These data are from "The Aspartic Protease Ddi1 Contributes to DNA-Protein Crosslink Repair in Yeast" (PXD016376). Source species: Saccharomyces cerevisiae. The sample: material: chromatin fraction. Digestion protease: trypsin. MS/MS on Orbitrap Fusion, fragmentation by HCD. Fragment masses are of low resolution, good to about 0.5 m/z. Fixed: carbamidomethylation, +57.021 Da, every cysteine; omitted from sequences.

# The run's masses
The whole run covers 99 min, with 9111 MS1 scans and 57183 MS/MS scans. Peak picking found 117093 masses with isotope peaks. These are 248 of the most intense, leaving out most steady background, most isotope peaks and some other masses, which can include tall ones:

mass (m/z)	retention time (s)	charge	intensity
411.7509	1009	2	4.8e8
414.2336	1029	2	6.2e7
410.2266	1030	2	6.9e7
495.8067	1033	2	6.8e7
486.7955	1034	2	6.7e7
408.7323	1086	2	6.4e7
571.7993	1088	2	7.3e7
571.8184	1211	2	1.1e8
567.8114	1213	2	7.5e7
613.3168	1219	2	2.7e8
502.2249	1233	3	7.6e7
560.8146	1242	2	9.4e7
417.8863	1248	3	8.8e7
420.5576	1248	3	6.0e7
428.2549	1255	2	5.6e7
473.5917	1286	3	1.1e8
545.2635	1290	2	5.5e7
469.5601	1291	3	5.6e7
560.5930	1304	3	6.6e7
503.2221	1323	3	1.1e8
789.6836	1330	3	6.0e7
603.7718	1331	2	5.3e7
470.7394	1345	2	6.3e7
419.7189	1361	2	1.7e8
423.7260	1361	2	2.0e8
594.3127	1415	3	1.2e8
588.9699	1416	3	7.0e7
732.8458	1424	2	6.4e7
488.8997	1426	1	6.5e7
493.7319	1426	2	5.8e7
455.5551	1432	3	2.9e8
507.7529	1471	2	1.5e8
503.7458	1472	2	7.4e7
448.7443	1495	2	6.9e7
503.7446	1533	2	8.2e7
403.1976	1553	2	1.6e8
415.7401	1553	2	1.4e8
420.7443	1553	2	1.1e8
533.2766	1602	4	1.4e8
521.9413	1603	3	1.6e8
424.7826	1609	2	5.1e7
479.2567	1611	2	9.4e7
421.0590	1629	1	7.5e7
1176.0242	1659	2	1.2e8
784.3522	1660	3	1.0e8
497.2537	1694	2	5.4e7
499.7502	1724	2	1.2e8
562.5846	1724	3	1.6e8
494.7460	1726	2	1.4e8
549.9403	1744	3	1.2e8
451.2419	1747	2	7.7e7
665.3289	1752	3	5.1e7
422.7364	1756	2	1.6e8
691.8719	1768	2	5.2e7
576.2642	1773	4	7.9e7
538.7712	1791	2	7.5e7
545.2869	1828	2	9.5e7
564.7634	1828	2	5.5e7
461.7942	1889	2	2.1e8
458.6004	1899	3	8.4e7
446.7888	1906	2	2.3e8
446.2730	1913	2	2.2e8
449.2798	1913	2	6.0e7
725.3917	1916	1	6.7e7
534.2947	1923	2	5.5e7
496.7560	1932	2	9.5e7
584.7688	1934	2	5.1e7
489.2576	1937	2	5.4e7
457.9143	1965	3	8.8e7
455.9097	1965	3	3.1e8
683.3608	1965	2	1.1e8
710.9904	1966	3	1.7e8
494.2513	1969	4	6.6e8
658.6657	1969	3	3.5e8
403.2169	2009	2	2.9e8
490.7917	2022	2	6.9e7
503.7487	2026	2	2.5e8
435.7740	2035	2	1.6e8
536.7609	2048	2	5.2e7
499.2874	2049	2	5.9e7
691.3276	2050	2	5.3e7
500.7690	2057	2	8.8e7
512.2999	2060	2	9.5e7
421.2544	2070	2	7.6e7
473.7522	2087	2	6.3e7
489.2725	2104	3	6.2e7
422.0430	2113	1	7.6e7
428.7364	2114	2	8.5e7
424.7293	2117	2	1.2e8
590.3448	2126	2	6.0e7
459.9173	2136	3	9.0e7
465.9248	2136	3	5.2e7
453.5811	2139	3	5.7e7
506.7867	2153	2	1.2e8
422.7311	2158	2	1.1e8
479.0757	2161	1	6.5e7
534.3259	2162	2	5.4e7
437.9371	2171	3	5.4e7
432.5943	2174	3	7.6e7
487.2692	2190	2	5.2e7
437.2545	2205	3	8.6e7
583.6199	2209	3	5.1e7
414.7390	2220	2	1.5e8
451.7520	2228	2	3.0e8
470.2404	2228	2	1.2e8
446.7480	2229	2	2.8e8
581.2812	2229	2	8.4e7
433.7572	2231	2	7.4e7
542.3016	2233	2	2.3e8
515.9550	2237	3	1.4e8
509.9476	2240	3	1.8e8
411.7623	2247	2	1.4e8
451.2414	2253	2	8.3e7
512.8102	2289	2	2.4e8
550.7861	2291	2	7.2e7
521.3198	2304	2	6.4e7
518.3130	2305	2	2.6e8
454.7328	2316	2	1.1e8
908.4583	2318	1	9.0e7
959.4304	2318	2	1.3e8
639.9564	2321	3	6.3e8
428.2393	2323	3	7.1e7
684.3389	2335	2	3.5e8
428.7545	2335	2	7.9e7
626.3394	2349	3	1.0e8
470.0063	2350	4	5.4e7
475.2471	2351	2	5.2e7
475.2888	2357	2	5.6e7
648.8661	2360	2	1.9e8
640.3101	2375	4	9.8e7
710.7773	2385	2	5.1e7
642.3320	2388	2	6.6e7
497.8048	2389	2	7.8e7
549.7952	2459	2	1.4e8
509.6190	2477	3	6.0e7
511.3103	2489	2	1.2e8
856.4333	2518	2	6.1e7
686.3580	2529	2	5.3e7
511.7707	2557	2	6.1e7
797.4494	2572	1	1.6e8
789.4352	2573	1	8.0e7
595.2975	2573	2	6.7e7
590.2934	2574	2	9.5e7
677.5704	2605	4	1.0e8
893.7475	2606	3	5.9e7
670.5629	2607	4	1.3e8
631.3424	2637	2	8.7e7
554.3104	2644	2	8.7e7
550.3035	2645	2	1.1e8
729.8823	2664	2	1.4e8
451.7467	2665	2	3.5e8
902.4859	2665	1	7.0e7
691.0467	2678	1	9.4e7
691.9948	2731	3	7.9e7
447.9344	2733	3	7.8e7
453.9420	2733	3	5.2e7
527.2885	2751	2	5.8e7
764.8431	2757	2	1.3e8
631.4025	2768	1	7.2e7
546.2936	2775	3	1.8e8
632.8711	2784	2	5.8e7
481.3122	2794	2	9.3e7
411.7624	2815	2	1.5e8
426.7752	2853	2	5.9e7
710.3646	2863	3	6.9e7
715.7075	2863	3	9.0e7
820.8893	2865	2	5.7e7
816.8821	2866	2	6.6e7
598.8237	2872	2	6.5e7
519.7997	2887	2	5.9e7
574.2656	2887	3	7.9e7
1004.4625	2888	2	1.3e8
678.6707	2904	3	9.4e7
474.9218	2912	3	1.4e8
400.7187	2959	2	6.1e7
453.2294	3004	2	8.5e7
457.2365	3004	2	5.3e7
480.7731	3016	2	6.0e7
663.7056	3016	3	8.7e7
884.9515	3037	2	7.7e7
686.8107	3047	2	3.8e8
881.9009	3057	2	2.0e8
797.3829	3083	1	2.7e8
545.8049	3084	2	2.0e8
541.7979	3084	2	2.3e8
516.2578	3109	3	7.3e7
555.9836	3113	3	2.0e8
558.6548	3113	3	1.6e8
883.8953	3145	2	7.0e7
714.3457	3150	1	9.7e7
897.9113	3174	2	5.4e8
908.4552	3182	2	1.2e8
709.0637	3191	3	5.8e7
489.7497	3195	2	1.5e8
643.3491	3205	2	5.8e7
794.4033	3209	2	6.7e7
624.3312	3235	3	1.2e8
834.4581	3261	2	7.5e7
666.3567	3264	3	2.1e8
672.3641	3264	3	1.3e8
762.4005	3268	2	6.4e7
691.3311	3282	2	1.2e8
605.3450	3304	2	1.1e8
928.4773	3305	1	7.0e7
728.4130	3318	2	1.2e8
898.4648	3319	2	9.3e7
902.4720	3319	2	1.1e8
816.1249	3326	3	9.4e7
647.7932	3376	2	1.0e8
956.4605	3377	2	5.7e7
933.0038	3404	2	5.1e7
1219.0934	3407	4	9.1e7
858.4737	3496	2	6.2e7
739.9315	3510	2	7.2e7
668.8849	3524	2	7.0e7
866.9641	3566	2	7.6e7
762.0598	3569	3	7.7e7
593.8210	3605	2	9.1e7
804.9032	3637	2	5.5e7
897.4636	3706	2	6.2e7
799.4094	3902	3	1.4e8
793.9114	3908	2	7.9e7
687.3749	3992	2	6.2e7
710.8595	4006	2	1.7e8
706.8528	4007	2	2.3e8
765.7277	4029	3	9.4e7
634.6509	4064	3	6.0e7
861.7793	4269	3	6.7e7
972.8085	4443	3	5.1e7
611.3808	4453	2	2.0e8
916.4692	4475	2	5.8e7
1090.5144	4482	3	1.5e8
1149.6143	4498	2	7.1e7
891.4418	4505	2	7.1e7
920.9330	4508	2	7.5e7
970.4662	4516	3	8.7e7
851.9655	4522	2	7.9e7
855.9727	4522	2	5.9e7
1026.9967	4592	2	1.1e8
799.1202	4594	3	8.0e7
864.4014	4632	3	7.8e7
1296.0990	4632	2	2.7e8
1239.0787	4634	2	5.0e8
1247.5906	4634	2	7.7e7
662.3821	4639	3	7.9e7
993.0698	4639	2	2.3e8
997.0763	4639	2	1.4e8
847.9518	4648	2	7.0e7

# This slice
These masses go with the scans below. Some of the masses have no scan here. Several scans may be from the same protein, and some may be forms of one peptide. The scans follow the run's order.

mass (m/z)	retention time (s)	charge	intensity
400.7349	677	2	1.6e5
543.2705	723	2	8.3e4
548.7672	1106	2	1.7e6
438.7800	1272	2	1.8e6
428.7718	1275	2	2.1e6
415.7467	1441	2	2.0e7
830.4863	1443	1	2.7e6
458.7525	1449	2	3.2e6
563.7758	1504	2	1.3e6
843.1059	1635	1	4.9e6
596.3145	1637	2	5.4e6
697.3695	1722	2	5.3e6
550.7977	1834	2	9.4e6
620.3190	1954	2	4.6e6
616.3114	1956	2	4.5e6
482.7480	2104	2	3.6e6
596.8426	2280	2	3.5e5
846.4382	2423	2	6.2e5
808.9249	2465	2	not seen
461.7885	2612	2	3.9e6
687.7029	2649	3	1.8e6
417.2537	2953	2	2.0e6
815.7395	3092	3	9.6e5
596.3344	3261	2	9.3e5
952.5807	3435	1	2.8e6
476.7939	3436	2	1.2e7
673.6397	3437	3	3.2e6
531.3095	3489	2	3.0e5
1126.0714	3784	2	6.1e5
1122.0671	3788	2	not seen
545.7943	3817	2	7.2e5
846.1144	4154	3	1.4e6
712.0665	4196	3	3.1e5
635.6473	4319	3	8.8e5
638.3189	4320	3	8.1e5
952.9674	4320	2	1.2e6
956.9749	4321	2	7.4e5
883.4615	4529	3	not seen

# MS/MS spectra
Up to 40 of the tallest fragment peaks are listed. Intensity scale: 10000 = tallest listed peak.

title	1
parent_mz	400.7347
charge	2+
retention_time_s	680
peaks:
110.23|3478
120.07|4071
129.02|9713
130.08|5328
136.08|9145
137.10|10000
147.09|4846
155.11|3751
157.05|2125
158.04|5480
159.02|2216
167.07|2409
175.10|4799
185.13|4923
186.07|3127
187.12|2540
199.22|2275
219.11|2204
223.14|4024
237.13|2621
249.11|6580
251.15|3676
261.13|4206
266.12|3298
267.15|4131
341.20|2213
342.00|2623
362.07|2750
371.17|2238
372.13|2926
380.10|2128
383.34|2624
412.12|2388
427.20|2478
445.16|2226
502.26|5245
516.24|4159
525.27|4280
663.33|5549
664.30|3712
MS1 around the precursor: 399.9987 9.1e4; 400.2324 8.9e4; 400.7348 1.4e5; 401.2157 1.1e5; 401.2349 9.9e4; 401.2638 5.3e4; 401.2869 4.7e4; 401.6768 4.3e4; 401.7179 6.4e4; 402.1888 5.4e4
Best hit: NAIIQNK
Certainty: 95%
Fragment annotation: 129.02 (y1-H2O), 147.09 (y1), 158.04 (a2), 261.13 (y2), 371.17 (y3-H2O), 372.13 (y3-NH3), 412.12 (b4), 502.26 (y4)

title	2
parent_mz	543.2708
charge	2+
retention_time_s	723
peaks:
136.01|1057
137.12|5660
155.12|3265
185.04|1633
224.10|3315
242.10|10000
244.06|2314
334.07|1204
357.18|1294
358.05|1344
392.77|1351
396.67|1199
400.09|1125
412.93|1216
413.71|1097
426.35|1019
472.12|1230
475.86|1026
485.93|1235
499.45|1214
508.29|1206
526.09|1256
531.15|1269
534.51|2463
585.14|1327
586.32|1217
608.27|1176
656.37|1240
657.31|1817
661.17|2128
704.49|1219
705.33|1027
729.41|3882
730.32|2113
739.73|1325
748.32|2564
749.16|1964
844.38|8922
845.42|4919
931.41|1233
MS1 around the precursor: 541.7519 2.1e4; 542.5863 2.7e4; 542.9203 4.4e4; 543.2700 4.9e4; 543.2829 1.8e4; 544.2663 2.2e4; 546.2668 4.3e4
Best hit: GR(+10)NYLDDSK(+8)
Certainty: 99%
Fragment annotation: 136.01 (Y immonium), 137.12 (y1-H2O), 155.12 (y1), 224.10 (b2), 242.10 (y2), 357.18 (y3), 472.12 (y4), 534.51 (parent-H2O^2+), 585.14 (y5), 729.41 (b6), 748.32 (y6), 844.38 (b7), 845.42 (b7 iso1), 931.41 (b8)

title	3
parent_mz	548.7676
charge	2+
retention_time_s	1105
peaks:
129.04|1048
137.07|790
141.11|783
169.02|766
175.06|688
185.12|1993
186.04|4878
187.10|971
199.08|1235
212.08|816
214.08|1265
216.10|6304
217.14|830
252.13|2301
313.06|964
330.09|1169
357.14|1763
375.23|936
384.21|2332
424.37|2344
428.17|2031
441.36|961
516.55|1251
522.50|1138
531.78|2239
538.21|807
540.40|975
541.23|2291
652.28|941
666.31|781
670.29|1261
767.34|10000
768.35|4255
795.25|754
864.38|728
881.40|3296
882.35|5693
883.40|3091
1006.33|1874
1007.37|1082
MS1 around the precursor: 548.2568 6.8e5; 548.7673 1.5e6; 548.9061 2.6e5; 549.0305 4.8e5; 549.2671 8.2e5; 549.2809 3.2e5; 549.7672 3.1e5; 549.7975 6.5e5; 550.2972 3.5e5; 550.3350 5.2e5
Best hit: TNNPELAGDR(+10)
Certainty: 99%
Fragment annotation: 185.12 (y1), 199.08 (b2-NH3), 216.10 (b2), 313.06 (b3-NH3), 330.09 (b3), 357.14 (y3), 375.23 (y7-H2O^2+), 384.21 (y7^2+), 428.17 (y4), 441.36 (y8^2+), 538.21 (b5-H2O), 541.23 (y5), 652.28 (b6-NH3 or y6-H2O), 670.29 (y6), 767.34 (y7), 768.35 (y7 iso1), 864.38 (y8-NH3), 881.40 (y8)

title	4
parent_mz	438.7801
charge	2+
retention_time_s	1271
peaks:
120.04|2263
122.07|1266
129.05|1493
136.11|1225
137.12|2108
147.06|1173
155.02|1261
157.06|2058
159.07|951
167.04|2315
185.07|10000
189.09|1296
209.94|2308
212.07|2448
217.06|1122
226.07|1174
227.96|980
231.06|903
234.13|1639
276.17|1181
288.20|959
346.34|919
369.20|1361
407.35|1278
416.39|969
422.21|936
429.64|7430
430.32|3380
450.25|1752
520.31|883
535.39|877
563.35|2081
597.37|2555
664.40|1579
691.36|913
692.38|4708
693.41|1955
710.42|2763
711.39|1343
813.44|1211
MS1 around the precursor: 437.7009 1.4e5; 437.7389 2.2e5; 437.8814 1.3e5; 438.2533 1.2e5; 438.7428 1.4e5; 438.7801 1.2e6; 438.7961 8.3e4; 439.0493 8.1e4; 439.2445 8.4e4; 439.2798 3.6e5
Best hit: R(+10)IAVLER(+10)
Certainty: 99%
Fragment annotation: 167.04 (y1-H2O), 185.07 (y1), 429.64 (parent-H2O^2+), 450.25 (b4), 535.39 (a5), 563.35 (b5), 597.37 (y5), 664.40 (a6), 692.38 (b6), 710.42 (y6), 711.39 (y6 iso1)

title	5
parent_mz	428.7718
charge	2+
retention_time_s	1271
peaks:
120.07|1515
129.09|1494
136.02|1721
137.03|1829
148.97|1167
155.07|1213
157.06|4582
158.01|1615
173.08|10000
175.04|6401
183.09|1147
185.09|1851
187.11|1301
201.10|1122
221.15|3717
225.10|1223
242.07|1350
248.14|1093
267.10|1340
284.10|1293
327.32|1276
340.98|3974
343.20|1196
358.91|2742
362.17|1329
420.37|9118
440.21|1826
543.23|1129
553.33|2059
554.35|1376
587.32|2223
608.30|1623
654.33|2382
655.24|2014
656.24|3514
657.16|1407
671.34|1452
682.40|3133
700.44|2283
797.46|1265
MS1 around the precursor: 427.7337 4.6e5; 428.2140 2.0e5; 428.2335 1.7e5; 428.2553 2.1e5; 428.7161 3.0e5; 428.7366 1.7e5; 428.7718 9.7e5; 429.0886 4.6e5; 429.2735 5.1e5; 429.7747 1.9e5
Best hit: RIAVLER
Certainty: 99%
Fragment annotation: 129.09 (a1), 157.06 (y1-H2O), 175.04 (y1), 242.07 (a2), 440.21 (b4), 553.33 (b5), 587.32 (y5), 654.33 (a6), 682.40 (b6), 700.44 (y6)

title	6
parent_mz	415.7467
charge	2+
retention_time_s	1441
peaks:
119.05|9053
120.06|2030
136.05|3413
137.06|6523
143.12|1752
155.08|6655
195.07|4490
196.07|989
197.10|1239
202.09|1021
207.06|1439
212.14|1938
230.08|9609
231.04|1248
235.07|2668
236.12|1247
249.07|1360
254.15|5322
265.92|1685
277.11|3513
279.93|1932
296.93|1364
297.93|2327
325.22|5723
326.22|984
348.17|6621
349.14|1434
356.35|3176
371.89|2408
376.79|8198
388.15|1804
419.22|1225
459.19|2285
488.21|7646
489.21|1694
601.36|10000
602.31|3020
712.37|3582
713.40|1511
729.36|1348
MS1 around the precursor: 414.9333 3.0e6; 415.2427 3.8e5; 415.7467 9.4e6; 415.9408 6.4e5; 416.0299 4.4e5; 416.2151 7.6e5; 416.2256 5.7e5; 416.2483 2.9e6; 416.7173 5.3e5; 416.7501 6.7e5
Best hit: TQIYAVK(+8)
Certainty: 99%
Fragment annotation: 136.05 (Y immonium), 137.06 (y1-H2O), 155.08 (y1), 202.09 (a2), 212.14 (b2-H2O), 230.08 (b2), 254.15 (y2), 325.22 (y3), 488.21 (y4), 601.36 (y5), 602.31 (y5 iso1), 729.36 (y6)

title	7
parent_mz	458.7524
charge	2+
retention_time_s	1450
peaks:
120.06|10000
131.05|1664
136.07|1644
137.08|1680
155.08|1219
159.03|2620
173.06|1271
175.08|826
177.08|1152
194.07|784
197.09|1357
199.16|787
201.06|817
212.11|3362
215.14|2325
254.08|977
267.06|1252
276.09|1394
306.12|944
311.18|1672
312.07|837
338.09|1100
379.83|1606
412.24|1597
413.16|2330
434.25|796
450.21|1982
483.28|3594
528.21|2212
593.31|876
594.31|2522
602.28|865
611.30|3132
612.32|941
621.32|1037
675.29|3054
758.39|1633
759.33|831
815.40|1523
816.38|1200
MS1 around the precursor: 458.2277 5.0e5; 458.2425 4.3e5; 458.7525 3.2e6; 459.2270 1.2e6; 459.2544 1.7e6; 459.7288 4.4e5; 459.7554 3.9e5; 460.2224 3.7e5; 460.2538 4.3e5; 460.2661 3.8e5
Best hit: TGFQATVGK(+8)
Certainty: 99%
Fragment annotation: 120.06 (F immonium), 131.05 (a2), 137.08 (y1-H2O), 155.08 (y1), 159.03 (b2), 194.07 (y2-H2O), 212.11 (y2), 306.12 (b3), 311.18 (y3), 379.83 (y7^2+), 412.24 (y4), 434.25 (b4), 483.28 (y5), 593.31 (y6-H2O), 594.31 (y6-NH3), 611.30 (y6), 612.32 (y6 iso1), 758.39 (y7), 759.33 (y7 iso1), 815.40 (y8)

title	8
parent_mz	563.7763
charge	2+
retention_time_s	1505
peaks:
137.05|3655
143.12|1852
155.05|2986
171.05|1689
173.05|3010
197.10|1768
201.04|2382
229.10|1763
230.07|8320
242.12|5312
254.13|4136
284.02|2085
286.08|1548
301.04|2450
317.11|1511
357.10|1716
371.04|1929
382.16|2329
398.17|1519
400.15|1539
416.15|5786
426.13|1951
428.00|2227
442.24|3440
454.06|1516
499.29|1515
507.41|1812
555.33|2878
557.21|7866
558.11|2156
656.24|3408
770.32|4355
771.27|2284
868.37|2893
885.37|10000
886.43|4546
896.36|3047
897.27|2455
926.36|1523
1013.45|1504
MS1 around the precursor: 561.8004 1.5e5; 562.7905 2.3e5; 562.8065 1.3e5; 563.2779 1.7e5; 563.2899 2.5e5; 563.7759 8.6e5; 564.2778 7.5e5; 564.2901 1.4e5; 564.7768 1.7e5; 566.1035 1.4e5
Best hit: AGLDNVDAESK(+8)
Certainty: 99%
Fragment annotation: 137.05 (y1-H2O), 155.05 (y1), 242.12 (y2 or b3), 357.10 (b4), 371.04 (y3), 442.24 (y4), 454.06 (b5-NH3), 557.21 (y5), 558.11 (y5 iso1), 656.24 (y6), 770.32 (y7), 771.27 (y7 iso1), 868.37 (b9-NH3 or y8-NH3), 885.37 (y8), 886.43 (y8 iso1)

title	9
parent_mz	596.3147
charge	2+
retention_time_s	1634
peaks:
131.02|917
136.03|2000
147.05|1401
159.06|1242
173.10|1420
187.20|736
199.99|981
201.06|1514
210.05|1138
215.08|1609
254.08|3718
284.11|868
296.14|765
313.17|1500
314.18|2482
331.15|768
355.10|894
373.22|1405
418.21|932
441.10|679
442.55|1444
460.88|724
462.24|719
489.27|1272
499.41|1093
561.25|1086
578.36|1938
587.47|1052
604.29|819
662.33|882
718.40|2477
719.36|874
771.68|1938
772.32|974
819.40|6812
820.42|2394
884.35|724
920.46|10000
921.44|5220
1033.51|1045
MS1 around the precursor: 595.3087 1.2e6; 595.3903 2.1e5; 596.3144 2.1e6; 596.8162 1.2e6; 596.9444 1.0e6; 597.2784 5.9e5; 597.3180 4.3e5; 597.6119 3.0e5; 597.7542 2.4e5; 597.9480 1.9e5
Best hit: ASITTNDASAIK
Certainty: 99%
Fragment annotation: 131.02 (a2), 147.05 (y1), 159.06 (b2), 254.08 (b3-H2O), 313.17 (y3-H2O), 314.18 (y3-NH3), 331.15 (y3), 355.10 (b4-H2O), 373.22 (b4), 418.21 (y4), 460.88 (y9^2+), 489.27 (y5), 561.25 (y11^2+), 587.47 (parent-H2O^2+), 604.29 (y6), 718.40 (y7), 719.36 (y7 iso1), 819.40 (y8), 820.42 (y8 iso1), 920.46 (y9), 921.44 (y9 iso1), 1033.51 (y10)

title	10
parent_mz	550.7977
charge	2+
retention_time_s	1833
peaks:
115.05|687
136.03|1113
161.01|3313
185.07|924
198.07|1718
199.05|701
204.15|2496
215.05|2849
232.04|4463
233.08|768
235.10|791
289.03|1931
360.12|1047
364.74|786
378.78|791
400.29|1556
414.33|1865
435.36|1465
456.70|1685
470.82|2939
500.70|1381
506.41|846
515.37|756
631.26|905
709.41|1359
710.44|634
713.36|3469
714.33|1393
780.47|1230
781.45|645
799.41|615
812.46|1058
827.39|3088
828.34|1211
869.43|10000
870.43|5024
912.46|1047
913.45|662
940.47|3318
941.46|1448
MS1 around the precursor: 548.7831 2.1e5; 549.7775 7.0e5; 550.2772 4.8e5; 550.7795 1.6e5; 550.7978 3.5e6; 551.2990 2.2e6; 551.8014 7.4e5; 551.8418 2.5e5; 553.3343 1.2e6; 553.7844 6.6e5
Best hit: ACGVSRPVIAA
Certainty: 99%
Fragment annotation: 161.01 (y2), 204.15 (a2), 232.04 (b2), 289.03 (b3), 360.12 (a4), 364.74 (b7^2+), 414.33 (b8^2+), 435.36 (y9^2+), 470.82 (b9^2+), 506.41 (b10^2+ or y10-H2O^2+), 515.37 (y10^2+), 631.26 (b6), 713.36 (y7), 714.33 (y7 iso1), 799.41 (a8), 812.46 (y8), 827.39 (b8), 828.34 (b8 iso1), 869.43 (y9), 870.43 (y9 iso1), 912.46 (a9), 940.47 (b9), 941.46 (b9 iso1)

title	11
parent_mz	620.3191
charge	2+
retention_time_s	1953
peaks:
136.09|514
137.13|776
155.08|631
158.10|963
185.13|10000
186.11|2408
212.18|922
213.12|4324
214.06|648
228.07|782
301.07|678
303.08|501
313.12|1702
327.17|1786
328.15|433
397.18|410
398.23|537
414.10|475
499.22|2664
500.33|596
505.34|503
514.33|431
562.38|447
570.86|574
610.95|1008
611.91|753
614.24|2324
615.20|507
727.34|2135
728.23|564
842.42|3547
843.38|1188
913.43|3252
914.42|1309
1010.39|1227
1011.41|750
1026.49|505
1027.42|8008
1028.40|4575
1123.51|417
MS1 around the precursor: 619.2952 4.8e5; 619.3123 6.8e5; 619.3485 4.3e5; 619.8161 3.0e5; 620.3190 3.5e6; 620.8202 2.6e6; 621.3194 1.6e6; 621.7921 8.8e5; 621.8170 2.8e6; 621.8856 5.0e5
Best hit: VLNADLDGETGK(+8)
Certainty: 99%
Fragment annotation: 137.13 (y1-H2O), 155.08 (y1), 185.13 (a2), 212.18 (y2), 213.12 (b2), 313.12 (y3), 327.17 (b3), 398.23 (b4), 499.22 (y5), 500.33 (y5 iso1), 505.34 (y10-H2O^2+), 514.33 (y10^2+), 570.86 (y11^2+), 610.95 (parent-H2O^2+), 614.24 (y6), 615.20 (y6 iso1), 727.34 (y7), 728.23 (y7 iso1), 842.42 (y8), 843.38 (y8 iso1), 913.43 (y9), 914.42 (y9 iso1), 1010.39 (y10-NH3 or b10-H2O), 1027.42 (y10), 1123.51 (y11-NH3)

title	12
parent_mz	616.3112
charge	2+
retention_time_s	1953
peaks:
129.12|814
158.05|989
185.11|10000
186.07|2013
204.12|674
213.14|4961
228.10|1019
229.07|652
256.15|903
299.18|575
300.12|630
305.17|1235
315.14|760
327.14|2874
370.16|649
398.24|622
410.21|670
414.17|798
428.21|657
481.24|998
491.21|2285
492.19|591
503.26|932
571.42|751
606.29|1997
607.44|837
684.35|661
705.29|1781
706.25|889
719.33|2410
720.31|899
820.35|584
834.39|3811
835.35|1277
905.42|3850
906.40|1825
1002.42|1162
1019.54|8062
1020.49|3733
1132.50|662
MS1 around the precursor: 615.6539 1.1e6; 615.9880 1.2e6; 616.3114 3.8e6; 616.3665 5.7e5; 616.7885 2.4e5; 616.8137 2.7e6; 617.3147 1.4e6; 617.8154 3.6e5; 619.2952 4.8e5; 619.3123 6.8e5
Relative to scan 11, the neutral mass is about 8.02 Da lighter. Recurring here: scan 11's b2, b3 and b4. Shifted by that mass: that scan's y2 to 204.12, y3 to 305.17, y5 to 491.21, y6 to 606.29, y7 to 719.33.
Best hit: VLNADLDGETGK
Certainty: 99%
Fragment annotation: 129.12 (y1-H2O), 185.11 (a2), 204.12 (y2), 213.14 (b2), 299.18 (a3), 305.17 (y3), 327.14 (b3), 370.16 (a4), 398.24 (b4), 491.21 (y5), 492.19 (y5 iso1), 606.29 (y6), 719.33 (y7), 720.31 (y7 iso1), 834.39 (y8), 835.35 (y8 iso1), 905.42 (y9), 906.40 (y9 iso1), 1002.42 (y10-NH3), 1019.54 (y10), 1020.49 (y10 iso1), 1132.50 (y11)

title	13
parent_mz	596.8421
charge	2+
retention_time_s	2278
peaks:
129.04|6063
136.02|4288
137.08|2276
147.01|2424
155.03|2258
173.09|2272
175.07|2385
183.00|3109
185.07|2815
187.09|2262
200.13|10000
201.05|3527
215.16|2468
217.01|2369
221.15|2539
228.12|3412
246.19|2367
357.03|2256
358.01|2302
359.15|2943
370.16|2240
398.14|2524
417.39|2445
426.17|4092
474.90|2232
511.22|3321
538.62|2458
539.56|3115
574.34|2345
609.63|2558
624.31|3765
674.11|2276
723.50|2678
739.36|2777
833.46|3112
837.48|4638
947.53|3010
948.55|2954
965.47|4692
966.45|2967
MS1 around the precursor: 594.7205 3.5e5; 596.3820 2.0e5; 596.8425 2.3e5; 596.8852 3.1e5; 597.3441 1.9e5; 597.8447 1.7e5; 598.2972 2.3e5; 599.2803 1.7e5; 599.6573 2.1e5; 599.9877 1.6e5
Best hit: NLQNVIINEK(+8)
Certainty: 99%
Fragment annotation: 155.03 (y1), 200.13 (a2), 228.12 (b2), 398.14 (y3), 511.22 (y4), 624.31 (y5), 723.50 (y6), 837.48 (y7), 965.47 (y8), 966.45 (y8 iso1)

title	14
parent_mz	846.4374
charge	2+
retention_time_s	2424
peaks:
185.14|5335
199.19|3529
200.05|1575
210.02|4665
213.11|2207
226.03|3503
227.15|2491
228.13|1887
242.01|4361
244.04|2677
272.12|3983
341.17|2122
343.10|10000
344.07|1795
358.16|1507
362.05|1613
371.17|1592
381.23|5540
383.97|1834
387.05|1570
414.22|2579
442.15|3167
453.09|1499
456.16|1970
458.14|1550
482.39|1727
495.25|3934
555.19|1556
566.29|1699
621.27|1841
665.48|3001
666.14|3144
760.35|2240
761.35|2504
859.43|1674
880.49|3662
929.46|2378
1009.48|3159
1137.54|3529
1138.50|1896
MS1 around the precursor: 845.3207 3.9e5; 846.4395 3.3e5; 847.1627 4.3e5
Best hit: VDQVLQESNLANPEK(+8)
Certainty: 99%
Fragment annotation: 343.10 (b3), 381.23 (y3), 414.22 (a4), 442.15 (b4), 495.25 (y4), 555.19 (b5), 566.29 (y5), 880.49 (y8), 1009.48 (y9), 1137.54 (y10), 1138.50 (y10 iso1)

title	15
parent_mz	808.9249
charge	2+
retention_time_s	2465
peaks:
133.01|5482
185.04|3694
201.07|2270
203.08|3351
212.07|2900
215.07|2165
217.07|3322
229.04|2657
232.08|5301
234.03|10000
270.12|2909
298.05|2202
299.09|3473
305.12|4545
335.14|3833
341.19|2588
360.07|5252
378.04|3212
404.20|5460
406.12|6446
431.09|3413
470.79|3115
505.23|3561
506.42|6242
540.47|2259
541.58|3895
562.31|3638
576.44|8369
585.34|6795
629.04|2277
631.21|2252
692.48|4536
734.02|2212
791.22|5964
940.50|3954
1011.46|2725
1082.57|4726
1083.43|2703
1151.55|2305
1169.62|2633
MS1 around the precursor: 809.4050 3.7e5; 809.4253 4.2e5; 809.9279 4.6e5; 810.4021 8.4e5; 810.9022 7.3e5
Relative to scan 10, this peptide measures about 516.25 Da heavier. Recurring here: scan 10's b2, b6, b9 and b9^2+.
Best hit: ACGVSRPVIAASITTN
Certainty: 99%
Fragment annotation: 133.01 (y1), 215.07 (b2-NH3), 232.08 (b2), 234.03 (y2), 335.14 (y3), 470.79 (b9^2+), 506.42 (b10^2+), 585.34 (b12^2+), 631.21 (b6), 692.48 (b14^2+), 734.02 (b15-H2O^2+), 940.50 (b9), 1011.46 (b10), 1082.57 (b11), 1083.43 (b11 iso1), 1151.55 (b12-H2O), 1169.62 (b12)

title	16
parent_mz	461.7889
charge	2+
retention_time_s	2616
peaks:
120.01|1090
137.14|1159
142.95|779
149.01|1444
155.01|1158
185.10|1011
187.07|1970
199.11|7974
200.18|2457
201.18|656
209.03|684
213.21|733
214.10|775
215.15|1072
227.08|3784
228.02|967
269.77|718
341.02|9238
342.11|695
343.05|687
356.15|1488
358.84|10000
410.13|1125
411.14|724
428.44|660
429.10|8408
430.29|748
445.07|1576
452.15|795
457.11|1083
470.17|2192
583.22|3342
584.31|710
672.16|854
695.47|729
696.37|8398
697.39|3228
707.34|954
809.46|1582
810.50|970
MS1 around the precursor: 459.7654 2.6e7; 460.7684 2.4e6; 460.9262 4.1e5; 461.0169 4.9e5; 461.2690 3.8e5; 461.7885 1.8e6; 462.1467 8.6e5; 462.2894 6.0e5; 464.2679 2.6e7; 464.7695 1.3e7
Best hit: LLLLEGEK(+8)
Certainty: 99%
Fragment annotation: 155.01 (y1), 199.11 (a2), 209.03 (b2-H2O), 227.08 (b2), 341.02 (y3), 452.15 (y4-H2O), 470.17 (y4), 583.22 (y5), 584.31 (y5 iso1), 696.37 (y6), 697.39 (y6 iso1), 809.46 (y7), 810.50 (y7 iso1)

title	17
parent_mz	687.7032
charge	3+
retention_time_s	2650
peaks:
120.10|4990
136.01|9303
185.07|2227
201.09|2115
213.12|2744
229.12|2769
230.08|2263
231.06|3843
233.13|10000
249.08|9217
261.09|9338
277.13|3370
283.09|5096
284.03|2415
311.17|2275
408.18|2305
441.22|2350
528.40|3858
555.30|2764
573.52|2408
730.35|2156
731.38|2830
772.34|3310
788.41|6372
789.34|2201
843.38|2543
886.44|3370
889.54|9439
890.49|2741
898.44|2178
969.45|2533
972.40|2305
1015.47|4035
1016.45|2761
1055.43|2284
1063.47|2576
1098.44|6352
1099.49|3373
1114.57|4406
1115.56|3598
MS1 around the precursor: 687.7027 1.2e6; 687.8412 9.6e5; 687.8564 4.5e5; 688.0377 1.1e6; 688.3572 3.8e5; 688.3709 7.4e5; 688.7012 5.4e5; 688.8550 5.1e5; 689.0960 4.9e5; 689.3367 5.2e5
Best hit: ISDRGNSIETVTGTTIQLR
Certainty: 90%
Fragment annotation: 201.09 (b2), 528.40 (b10-H2O^2+), 730.35 (b7), 731.38 (y6), 788.41 (y7), 789.34 (y7 iso1), 843.38 (b8), 889.54 (y8), 890.49 (y8 iso1), 972.40 (b9), 1055.43 (b10-H2O)

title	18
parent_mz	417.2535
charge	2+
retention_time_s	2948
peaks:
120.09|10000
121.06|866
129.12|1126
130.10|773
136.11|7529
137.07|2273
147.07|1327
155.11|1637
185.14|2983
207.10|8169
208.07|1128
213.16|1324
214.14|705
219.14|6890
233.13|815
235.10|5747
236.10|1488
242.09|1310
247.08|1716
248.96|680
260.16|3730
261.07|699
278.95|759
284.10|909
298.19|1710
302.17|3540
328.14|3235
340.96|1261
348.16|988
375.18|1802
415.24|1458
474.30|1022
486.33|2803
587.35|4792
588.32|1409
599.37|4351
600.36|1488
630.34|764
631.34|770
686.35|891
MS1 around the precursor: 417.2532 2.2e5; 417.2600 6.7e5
Best hit: AYLALFK(+8)
Certainty: 99%
Fragment annotation: 120.09 (F immonium), 136.11 (Y immonium), 155.11 (y1), 207.10 (a2), 235.10 (b2), 284.10 (y2-H2O), 302.17 (y2), 348.16 (b3), 415.24 (y3), 486.33 (y4), 599.37 (y5), 600.36 (y5 iso1)

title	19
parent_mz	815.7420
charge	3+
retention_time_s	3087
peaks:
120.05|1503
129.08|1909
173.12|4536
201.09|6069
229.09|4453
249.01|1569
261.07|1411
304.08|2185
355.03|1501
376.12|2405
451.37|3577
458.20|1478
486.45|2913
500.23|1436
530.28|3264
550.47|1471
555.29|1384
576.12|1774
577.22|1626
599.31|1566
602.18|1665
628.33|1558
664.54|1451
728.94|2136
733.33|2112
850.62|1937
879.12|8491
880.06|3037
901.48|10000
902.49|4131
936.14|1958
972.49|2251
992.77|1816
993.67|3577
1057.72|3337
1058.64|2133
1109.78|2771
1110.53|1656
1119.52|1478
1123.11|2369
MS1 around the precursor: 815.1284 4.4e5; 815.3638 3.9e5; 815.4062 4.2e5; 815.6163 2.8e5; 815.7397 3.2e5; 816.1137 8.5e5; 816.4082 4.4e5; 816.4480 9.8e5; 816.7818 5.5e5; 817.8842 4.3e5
Best hit: SLMEDIGGSVGAYSSSQGVEGIR(+10)K(+8)
Certainty: 90%
Fragment annotation: 173.12 (a2), 201.09 (b2), 304.08 (a3 or y2-NH3), 550.47 (b12-H2O^2+), 576.12 (b5), 728.94 (y14^2+), 850.62 (y17^2+), 879.12 (y18^2+), 1057.72 (y21^2+), 1123.11 (y22^2+)

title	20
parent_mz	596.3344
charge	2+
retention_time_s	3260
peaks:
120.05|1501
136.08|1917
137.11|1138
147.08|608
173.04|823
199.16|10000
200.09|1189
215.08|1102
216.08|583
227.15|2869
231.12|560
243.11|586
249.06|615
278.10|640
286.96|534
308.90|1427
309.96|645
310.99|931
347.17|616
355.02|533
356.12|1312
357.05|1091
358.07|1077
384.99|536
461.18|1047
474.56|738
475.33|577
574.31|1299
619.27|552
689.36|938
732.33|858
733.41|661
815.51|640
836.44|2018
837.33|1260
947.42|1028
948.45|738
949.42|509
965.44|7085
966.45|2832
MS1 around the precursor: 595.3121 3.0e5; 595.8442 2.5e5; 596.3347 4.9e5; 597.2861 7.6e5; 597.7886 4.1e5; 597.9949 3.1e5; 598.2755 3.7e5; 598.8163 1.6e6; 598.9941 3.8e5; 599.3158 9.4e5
Best hit: LIEFDLNTVK
Certainty: 99%
Fragment annotation: 120.05 (F immonium), 147.08 (y1), 199.16 (a2), 227.15 (b2), 347.17 (y3), 356.12 (b3), 461.18 (y4), 574.31 (y5), 689.36 (y6), 836.44 (y7), 837.33 (y7 iso1), 947.42 (y8-H2O), 965.44 (y8), 966.45 (y8 iso1)

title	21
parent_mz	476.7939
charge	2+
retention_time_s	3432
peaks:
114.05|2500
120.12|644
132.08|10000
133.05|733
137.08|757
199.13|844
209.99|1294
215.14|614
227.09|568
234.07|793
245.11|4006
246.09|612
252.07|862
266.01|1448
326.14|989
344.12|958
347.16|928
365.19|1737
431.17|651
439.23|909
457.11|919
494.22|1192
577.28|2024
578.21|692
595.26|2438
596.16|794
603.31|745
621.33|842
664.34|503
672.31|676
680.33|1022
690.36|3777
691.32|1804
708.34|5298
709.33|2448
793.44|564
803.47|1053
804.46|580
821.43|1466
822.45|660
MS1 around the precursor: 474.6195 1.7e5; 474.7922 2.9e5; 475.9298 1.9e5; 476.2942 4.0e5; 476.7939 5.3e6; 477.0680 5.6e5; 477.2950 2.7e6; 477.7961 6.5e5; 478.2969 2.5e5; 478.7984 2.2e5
Best hit: DK(+8)IETLLI
Certainty: 99%
Fragment annotation: 114.05 (y1-H2O), 132.08 (y1), 227.09 (y2-H2O), 234.07 (b2-H2O), 245.11 (y2), 252.07 (b2), 347.16 (b3-H2O), 365.19 (b3), 494.22 (b4), 577.28 (b5-H2O), 595.26 (b5), 596.16 (b5 iso1), 680.33 (a6), 690.36 (b6-H2O), 708.34 (b6), 709.33 (b6 iso1), 793.44 (a7), 803.47 (b7-H2O), 821.43 (b7), 822.45 (b7 iso1)

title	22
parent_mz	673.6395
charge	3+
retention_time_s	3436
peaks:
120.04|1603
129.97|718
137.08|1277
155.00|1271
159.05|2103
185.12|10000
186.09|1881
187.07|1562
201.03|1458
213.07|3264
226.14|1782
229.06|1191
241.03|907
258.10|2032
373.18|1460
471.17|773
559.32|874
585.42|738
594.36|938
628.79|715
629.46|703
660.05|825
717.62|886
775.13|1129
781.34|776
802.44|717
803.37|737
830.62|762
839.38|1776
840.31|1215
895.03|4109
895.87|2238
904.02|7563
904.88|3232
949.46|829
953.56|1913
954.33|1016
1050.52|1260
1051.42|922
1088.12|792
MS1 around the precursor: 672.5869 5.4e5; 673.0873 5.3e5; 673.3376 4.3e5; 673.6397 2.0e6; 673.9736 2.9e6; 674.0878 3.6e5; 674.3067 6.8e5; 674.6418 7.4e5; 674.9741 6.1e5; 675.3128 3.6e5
Best hit: LVEEDDMHTFNEWFAK(+8)
Certainty: 99%
Fragment annotation: 120.04 (F immonium), 137.08 (y1-H2O), 155.00 (y1), 159.05 (W immonium), 185.12 (a2), 213.07 (b2), 226.14 (y2), 373.18 (y3), 471.17 (b4), 559.32 (y4), 585.42 (y9-H2O^2+), 594.36 (y9^2+), 660.05 (y10^2+), 717.62 (y11^2+), 775.13 (y12^2+), 802.44 (y6), 839.38 (y13^2+), 895.03 (y14-H2O^2+), 904.02 (y14^2+), 949.46 (y7), 953.56 (y15^2+), 1050.52 (y8), 1051.42 (y8 iso1)

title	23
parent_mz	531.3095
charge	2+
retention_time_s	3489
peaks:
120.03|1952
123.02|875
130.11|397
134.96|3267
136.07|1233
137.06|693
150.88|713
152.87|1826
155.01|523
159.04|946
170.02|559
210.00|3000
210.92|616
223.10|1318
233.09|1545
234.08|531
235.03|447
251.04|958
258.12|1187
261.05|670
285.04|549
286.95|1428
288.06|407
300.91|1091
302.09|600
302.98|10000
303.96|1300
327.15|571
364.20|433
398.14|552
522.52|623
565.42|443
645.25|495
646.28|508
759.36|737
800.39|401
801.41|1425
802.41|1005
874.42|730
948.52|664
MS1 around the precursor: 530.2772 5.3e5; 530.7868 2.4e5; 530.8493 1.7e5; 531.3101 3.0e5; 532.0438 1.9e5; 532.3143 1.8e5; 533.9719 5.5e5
Best hit: IFFDIVTAK(+8)
Certainty: 65%
Lower-ranked matches: none of these 35%
Fragment annotation: 120.03 (F immonium), 155.01 (y1), 233.09 (a2), 261.05 (b2), 327.15 (y3), 801.41 (y7), 948.52 (y8)

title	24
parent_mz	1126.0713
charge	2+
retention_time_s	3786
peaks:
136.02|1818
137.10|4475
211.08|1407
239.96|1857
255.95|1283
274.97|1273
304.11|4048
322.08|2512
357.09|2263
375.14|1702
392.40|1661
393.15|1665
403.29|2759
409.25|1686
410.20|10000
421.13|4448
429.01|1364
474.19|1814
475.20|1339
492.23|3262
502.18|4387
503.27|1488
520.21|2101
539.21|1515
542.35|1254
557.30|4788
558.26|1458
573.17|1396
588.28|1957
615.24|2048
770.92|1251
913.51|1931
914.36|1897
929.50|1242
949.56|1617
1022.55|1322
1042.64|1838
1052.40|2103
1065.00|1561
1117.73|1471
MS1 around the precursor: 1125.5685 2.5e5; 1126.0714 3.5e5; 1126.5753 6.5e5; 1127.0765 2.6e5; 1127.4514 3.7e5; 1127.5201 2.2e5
Best hit: YGTVVIADEVYQENIFPGTK(+8)
Certainty: 90%
Fragment annotation: 137.10 (y1-H2O), 304.11 (b3-H2O), 322.08 (b3), 393.15 (a4 or y4-NH3), 403.29 (b4-H2O), 410.20 (y4), 421.13 (b4), 492.23 (a5), 502.18 (b5-H2O), 503.27 (b5-H2O iso1), 520.21 (b5), 539.21 (y5-H2O), 557.30 (y5), 558.26 (y5 iso1), 615.24 (b6-H2O), 913.51 (y8)

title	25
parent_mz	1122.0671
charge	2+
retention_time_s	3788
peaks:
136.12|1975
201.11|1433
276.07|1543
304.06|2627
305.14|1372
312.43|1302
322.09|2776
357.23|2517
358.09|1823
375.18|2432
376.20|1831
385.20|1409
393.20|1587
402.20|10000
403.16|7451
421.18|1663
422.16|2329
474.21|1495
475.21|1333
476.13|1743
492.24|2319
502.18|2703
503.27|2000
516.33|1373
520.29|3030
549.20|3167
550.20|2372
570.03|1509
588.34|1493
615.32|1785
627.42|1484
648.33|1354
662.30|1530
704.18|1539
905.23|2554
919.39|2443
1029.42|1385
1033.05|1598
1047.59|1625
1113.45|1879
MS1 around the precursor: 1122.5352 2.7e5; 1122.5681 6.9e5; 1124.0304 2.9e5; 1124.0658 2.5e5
Against scan 24, this peptide measures about 8.01 Da lighter. Shared peaks include scan 24's b3, b4 and b5. Moved by the same mass: scan 24's y4 to 402.20, y5 to 549.20, y8 to 905.23.
Best hit: YGTVVIADEVYQENIFPGTK
Certainty: 99%
Fragment annotation: 304.06 (b3-H2O), 322.09 (b3), 385.20 (y4-NH3), 393.20 (a4), 402.20 (y4), 421.18 (b4), 492.24 (a5), 502.18 (b5-H2O), 520.29 (b5), 549.20 (y5), 615.32 (b6-H2O), 648.33 (y11^2+), 662.30 (y6), 704.18 (b7), 905.23 (y8), 1029.42 (b10-H2O), 1047.59 (b10)

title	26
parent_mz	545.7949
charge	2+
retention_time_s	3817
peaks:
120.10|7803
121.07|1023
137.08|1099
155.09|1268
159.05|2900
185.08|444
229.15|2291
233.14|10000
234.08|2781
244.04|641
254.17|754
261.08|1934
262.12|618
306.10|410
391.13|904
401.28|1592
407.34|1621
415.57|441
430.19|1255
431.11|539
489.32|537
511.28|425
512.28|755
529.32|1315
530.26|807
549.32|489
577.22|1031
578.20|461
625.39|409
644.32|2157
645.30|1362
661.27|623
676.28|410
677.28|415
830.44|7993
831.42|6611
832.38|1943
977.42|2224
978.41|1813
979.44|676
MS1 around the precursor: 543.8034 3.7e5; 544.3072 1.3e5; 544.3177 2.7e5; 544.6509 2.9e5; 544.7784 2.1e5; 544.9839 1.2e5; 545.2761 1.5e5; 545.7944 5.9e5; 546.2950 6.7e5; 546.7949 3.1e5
Best hit: LFWDQFVK(+8)
Certainty: 99%
Fragment annotation: 120.10 (F immonium), 137.08 (y1-H2O), 155.09 (y1), 159.05 (W immonium), 233.14 (a2), 254.17 (y2), 261.08 (b2), 401.28 (y3), 430.19 (b3-NH3), 489.32 (y7^2+), 511.28 (y4-H2O), 512.28 (y4-NH3), 529.32 (y4), 644.32 (y5), 830.44 (y6), 977.42 (y7)

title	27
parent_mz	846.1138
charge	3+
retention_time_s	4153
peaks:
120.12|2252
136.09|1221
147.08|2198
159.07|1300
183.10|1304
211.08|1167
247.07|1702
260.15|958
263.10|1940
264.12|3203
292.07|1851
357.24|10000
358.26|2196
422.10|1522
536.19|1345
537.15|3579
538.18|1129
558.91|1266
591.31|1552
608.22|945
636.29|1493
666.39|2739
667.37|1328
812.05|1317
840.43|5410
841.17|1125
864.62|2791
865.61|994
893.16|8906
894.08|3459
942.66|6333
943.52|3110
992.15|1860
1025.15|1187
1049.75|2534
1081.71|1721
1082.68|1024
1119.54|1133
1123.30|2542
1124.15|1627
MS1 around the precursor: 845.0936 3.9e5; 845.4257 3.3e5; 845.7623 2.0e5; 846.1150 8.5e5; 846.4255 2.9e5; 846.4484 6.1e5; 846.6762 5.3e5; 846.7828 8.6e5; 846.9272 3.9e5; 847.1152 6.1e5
Best hit: QYFDVVGPSVFSCLRDPVIPIK
Certainty: 90%
Fragment annotation: 120.12 (F immonium), 136.09 (Y immonium), 147.08 (y1), 260.15 (y2), 264.12 (a2), 292.07 (b2), 357.24 (y3), 358.26 (y3 iso1), 422.10 (b3-NH3), 536.19 (b4-H2O), 537.15 (b4-NH3), 538.18 (b4-NH3 iso1), 636.29 (b5-NH3), 666.39 (y6), 667.37 (y6 iso1), 840.43 (parent-H2O^3+), 864.62 (y15^2+), 893.16 (y16^2+), 942.66 (y17^2+), 992.15 (y18^2+), 1025.15 (b18-H2O^2+), 1049.75 (y19^2+), 1081.71 (b19-H2O^2+), 1123.30 (y20^2+)

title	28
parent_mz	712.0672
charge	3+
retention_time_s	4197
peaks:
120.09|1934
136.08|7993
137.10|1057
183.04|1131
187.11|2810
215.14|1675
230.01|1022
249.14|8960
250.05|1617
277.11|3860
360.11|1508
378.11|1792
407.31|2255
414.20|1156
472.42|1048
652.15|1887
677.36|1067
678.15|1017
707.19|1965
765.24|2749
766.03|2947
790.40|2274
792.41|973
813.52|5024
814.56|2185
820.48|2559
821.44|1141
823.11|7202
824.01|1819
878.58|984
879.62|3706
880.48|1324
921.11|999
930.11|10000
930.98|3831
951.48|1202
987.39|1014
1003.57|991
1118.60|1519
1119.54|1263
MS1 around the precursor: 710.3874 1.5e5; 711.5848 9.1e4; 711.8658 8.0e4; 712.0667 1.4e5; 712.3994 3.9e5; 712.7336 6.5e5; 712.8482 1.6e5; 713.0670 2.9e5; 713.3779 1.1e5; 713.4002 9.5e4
Best hit: R(+10)LQELGIMEQIPMIVFAK(+8)
Certainty: 60%
Lower-ranked matches: none of these 40%
Fragment annotation: 120.09 (F immonium), 187.11 (y3^2+), 407.31 (y7^2+), 472.42 (y4), 790.40 (y14-H2O^2+), 792.41 (a7), 813.52 (y7), 814.56 (y7 iso1), 820.48 (b7), 821.44 (b7 iso1), 823.11 (b14-H2O^2+), 951.48 (b8)

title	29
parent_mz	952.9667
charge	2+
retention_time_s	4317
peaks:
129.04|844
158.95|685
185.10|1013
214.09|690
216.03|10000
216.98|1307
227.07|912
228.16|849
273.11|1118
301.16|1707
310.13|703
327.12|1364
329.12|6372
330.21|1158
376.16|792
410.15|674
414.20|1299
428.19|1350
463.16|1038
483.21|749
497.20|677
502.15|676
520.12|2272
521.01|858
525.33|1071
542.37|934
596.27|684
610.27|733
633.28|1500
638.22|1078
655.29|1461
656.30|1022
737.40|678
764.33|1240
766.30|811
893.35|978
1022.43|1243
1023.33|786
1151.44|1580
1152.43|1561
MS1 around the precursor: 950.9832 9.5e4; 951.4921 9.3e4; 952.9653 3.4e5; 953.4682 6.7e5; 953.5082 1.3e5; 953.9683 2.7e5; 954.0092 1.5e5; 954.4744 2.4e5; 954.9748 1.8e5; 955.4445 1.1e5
Best hit: TNIVNLVEEEMLGSNDK
Certainty: 99%
Fragment annotation: 129.04 (y1-H2O), 216.03 (b2), 301.16 (a3), 329.12 (b3), 376.16 (y3), 410.15 (b4-H2O), 428.19 (b4), 463.16 (y4), 502.15 (y5-H2O), 520.12 (y5), 521.01 (y5 iso1), 525.33 (b5-NH3), 542.37 (b5), 633.28 (y6), 638.22 (b6-NH3), 655.29 (b6), 737.40 (b7-NH3), 764.33 (y7), 893.35 (y8), 1022.43 (y9), 1023.33 (y9 iso1), 1151.44 (y10)

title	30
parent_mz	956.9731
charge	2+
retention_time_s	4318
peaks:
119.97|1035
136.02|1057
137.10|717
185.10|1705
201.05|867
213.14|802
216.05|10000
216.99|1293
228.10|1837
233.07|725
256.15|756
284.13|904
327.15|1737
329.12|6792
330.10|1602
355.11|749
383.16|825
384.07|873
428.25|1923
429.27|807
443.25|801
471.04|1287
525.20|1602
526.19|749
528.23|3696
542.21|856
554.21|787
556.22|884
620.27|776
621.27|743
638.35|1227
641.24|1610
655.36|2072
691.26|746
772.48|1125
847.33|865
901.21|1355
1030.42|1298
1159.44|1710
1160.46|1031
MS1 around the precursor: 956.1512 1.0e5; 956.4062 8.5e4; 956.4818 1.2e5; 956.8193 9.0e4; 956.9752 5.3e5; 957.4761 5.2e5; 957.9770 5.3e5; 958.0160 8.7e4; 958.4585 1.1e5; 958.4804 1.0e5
Compared with scan 29, this peptide measures about 8.01 Da heavier. The peaks in common include scan 29's b2, b3, b4, b5 and b6. Moved by the same mass: scan 29's y3 to 384.07, y4 to 471.04, y5 to 528.23, y6 to 641.24, y7 to 772.48.
Best hit: TNIVNLVEEEMLGSNDK(+8)
Certainty: 99%
Fragment annotation: 216.05 (b2), 329.12 (b3), 384.07 (y3), 428.25 (b4), 471.04 (y4), 525.20 (b5-NH3), 526.19 (b5-NH3 iso1), 528.23 (y5), 542.21 (b5), 638.35 (b6-NH3), 641.24 (y6), 655.36 (b6), 772.48 (y7), 1030.42 (y9), 1159.44 (y10), 1160.46 (y10 iso1)

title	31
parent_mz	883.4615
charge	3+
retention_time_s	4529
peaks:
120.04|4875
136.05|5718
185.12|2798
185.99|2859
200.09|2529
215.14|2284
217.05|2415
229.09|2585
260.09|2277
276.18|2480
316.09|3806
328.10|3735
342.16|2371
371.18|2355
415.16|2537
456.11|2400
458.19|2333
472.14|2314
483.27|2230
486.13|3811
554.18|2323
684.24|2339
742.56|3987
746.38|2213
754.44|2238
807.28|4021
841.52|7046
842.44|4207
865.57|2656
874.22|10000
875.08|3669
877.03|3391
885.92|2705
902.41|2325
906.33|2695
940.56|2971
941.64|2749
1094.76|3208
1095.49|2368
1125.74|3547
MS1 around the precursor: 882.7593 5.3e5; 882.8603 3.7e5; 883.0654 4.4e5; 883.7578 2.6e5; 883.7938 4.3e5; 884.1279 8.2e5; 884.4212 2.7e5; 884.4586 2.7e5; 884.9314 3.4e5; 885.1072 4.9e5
Best hit: IDEAVAFGVPDDMYGQVVQAAIVLK
Certainty: 90%
Fragment annotation: 120.04 (F immonium), 136.05 (Y immonium), 215.14 (b4^2+), 229.09 (b2), 260.09 (y2), 342.16 (y3-NH3), 742.56 (y7), 746.38 (b7), 841.52 (y8), 842.44 (y8 iso1), 874.22 (y16^2+), 902.41 (b9), 940.56 (y9), 1125.74 (y11)

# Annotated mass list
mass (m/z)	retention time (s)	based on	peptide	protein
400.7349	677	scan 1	NAIIQNK	HMT1
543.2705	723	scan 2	GR(+10)NYLDDSK(+8)	CTR86
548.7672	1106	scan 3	TNNPELAGDR(+10)	SUI3
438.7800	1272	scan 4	R(+10)IAVLER(+10)	GCN1
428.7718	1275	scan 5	RIAVLER	GCN1
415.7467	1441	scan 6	TQIYAVK(+8)	SNU13
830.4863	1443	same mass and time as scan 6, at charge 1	TQIYAVK(+8)	SNU13
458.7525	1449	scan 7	TGFQATVGK(+8)	SUI3
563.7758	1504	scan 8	AGLDNVDAESK(+8)	SUI3
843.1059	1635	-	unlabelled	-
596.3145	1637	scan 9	ASITTNDASAIK	SNU13
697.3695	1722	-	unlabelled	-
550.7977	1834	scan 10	ACGVSRPVIAA	SNU13
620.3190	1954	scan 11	VLNADLDGETGK(+8)	GCN1
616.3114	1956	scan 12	VLNADLDGETGK	GCN1
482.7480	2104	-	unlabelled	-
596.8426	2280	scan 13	NLQNVIINEK(+8)	UTP14
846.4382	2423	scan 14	VDQVLQESNLANPEK(+8)	UTP14
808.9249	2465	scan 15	ACGVSRPVIAASITTN	SNU13
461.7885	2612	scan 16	LLLLEGEK(+8)	GCN1
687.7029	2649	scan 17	ISDRGNSIETVTGTTIQLR	GCN1
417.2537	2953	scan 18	AYLALFK(+8)	GCN1
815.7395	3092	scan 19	SLMEDIGGSVGAYSSSQGVEGIR(+10)K(+8)	ALT1
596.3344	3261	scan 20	LIEFDLNTVK	HMT1
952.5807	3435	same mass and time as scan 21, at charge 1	DK(+8)IETLLI	SNU13
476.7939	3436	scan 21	DK(+8)IETLLI	SNU13
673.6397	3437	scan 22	LVEEDDMHTFNEWFAK(+8)	GCN1
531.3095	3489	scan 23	IFFDIVTAK(+8) (uncertain)	CTR86, if the peptide is right
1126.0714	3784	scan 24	YGTVVIADEVYQENIFPGTK(+8)	ALT1
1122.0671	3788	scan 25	YGTVVIADEVYQENIFPGTK	ALT1
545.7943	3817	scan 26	LFWDQFVK(+8)	PCS60
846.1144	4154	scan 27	QYFDVVGPSVFSCLRDPVIPIK	GCN1
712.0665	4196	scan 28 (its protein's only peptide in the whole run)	R(+10)LQELGIMEQIPMIVFAK(+8) (uncertain)	HEM12, if the peptide is right (rests on one peptide)
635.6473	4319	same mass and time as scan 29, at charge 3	TNIVNLVEEEMLGSNDK	GCN1
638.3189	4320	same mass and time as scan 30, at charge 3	TNIVNLVEEEMLGSNDK(+8)	GCN1
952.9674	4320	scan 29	TNIVNLVEEEMLGSNDK	GCN1
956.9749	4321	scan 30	TNIVNLVEEEMLGSNDK(+8)	GCN1
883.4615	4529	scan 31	IDEAVAFGVPDDMYGQVVQAAIVLK	PCS60

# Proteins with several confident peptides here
- Scans 1 and 20: 2 peptides of Protein arginine N-methyltransferase 1 (HMT1, P38074). These scans cover residues 48-54 and 222-231 of its 348 residues.
- Scans 3, 7 and 8: 3 peptides of Eukaryotic translation initiation factor 2 subunit beta (SUI3, P09064). These scans cover residues 103-113, 144-153 and 273-281 of its 285 residues.
- Scans 4, 5, 11, 12, 16, 17, 18, 22, 27, 29 and 30: 8 peptides of eIF-2-alpha kinase activator GCN1 (GCN1, P33892). These scans cover residues 2118-2124, 2373-2389, 2418-2429, 2481-2488, 2551-2572 and 2578-2619 of its 2672 residues.
- Scans 6, 9, 10, 15 and 21: 5 peptides of 13 kDa ribonucleoprotein-associated protein (SNU13, P39990). These scans cover residues 90-126 of its 126 residues.
- Scans 13 and 14: 2 peptides of U3 small nucleolar RNA-associated protein 14 (UTP14, Q04500). These scans cover residues 342-356 and 825-834 of its 899 residues.
- Scans 19, 24 and 25: 2 peptides of Alanine aminotransferase, mitochondrial (ALT1, P52893). These scans cover residues 209-232 and 361-380 of its 592 residues.
- Scans 26 and 31: 2 peptides of Oxalate--CoA ligase (PCS60, P38137). These scans cover residues 269-276 and 459-483 of its 543 residues.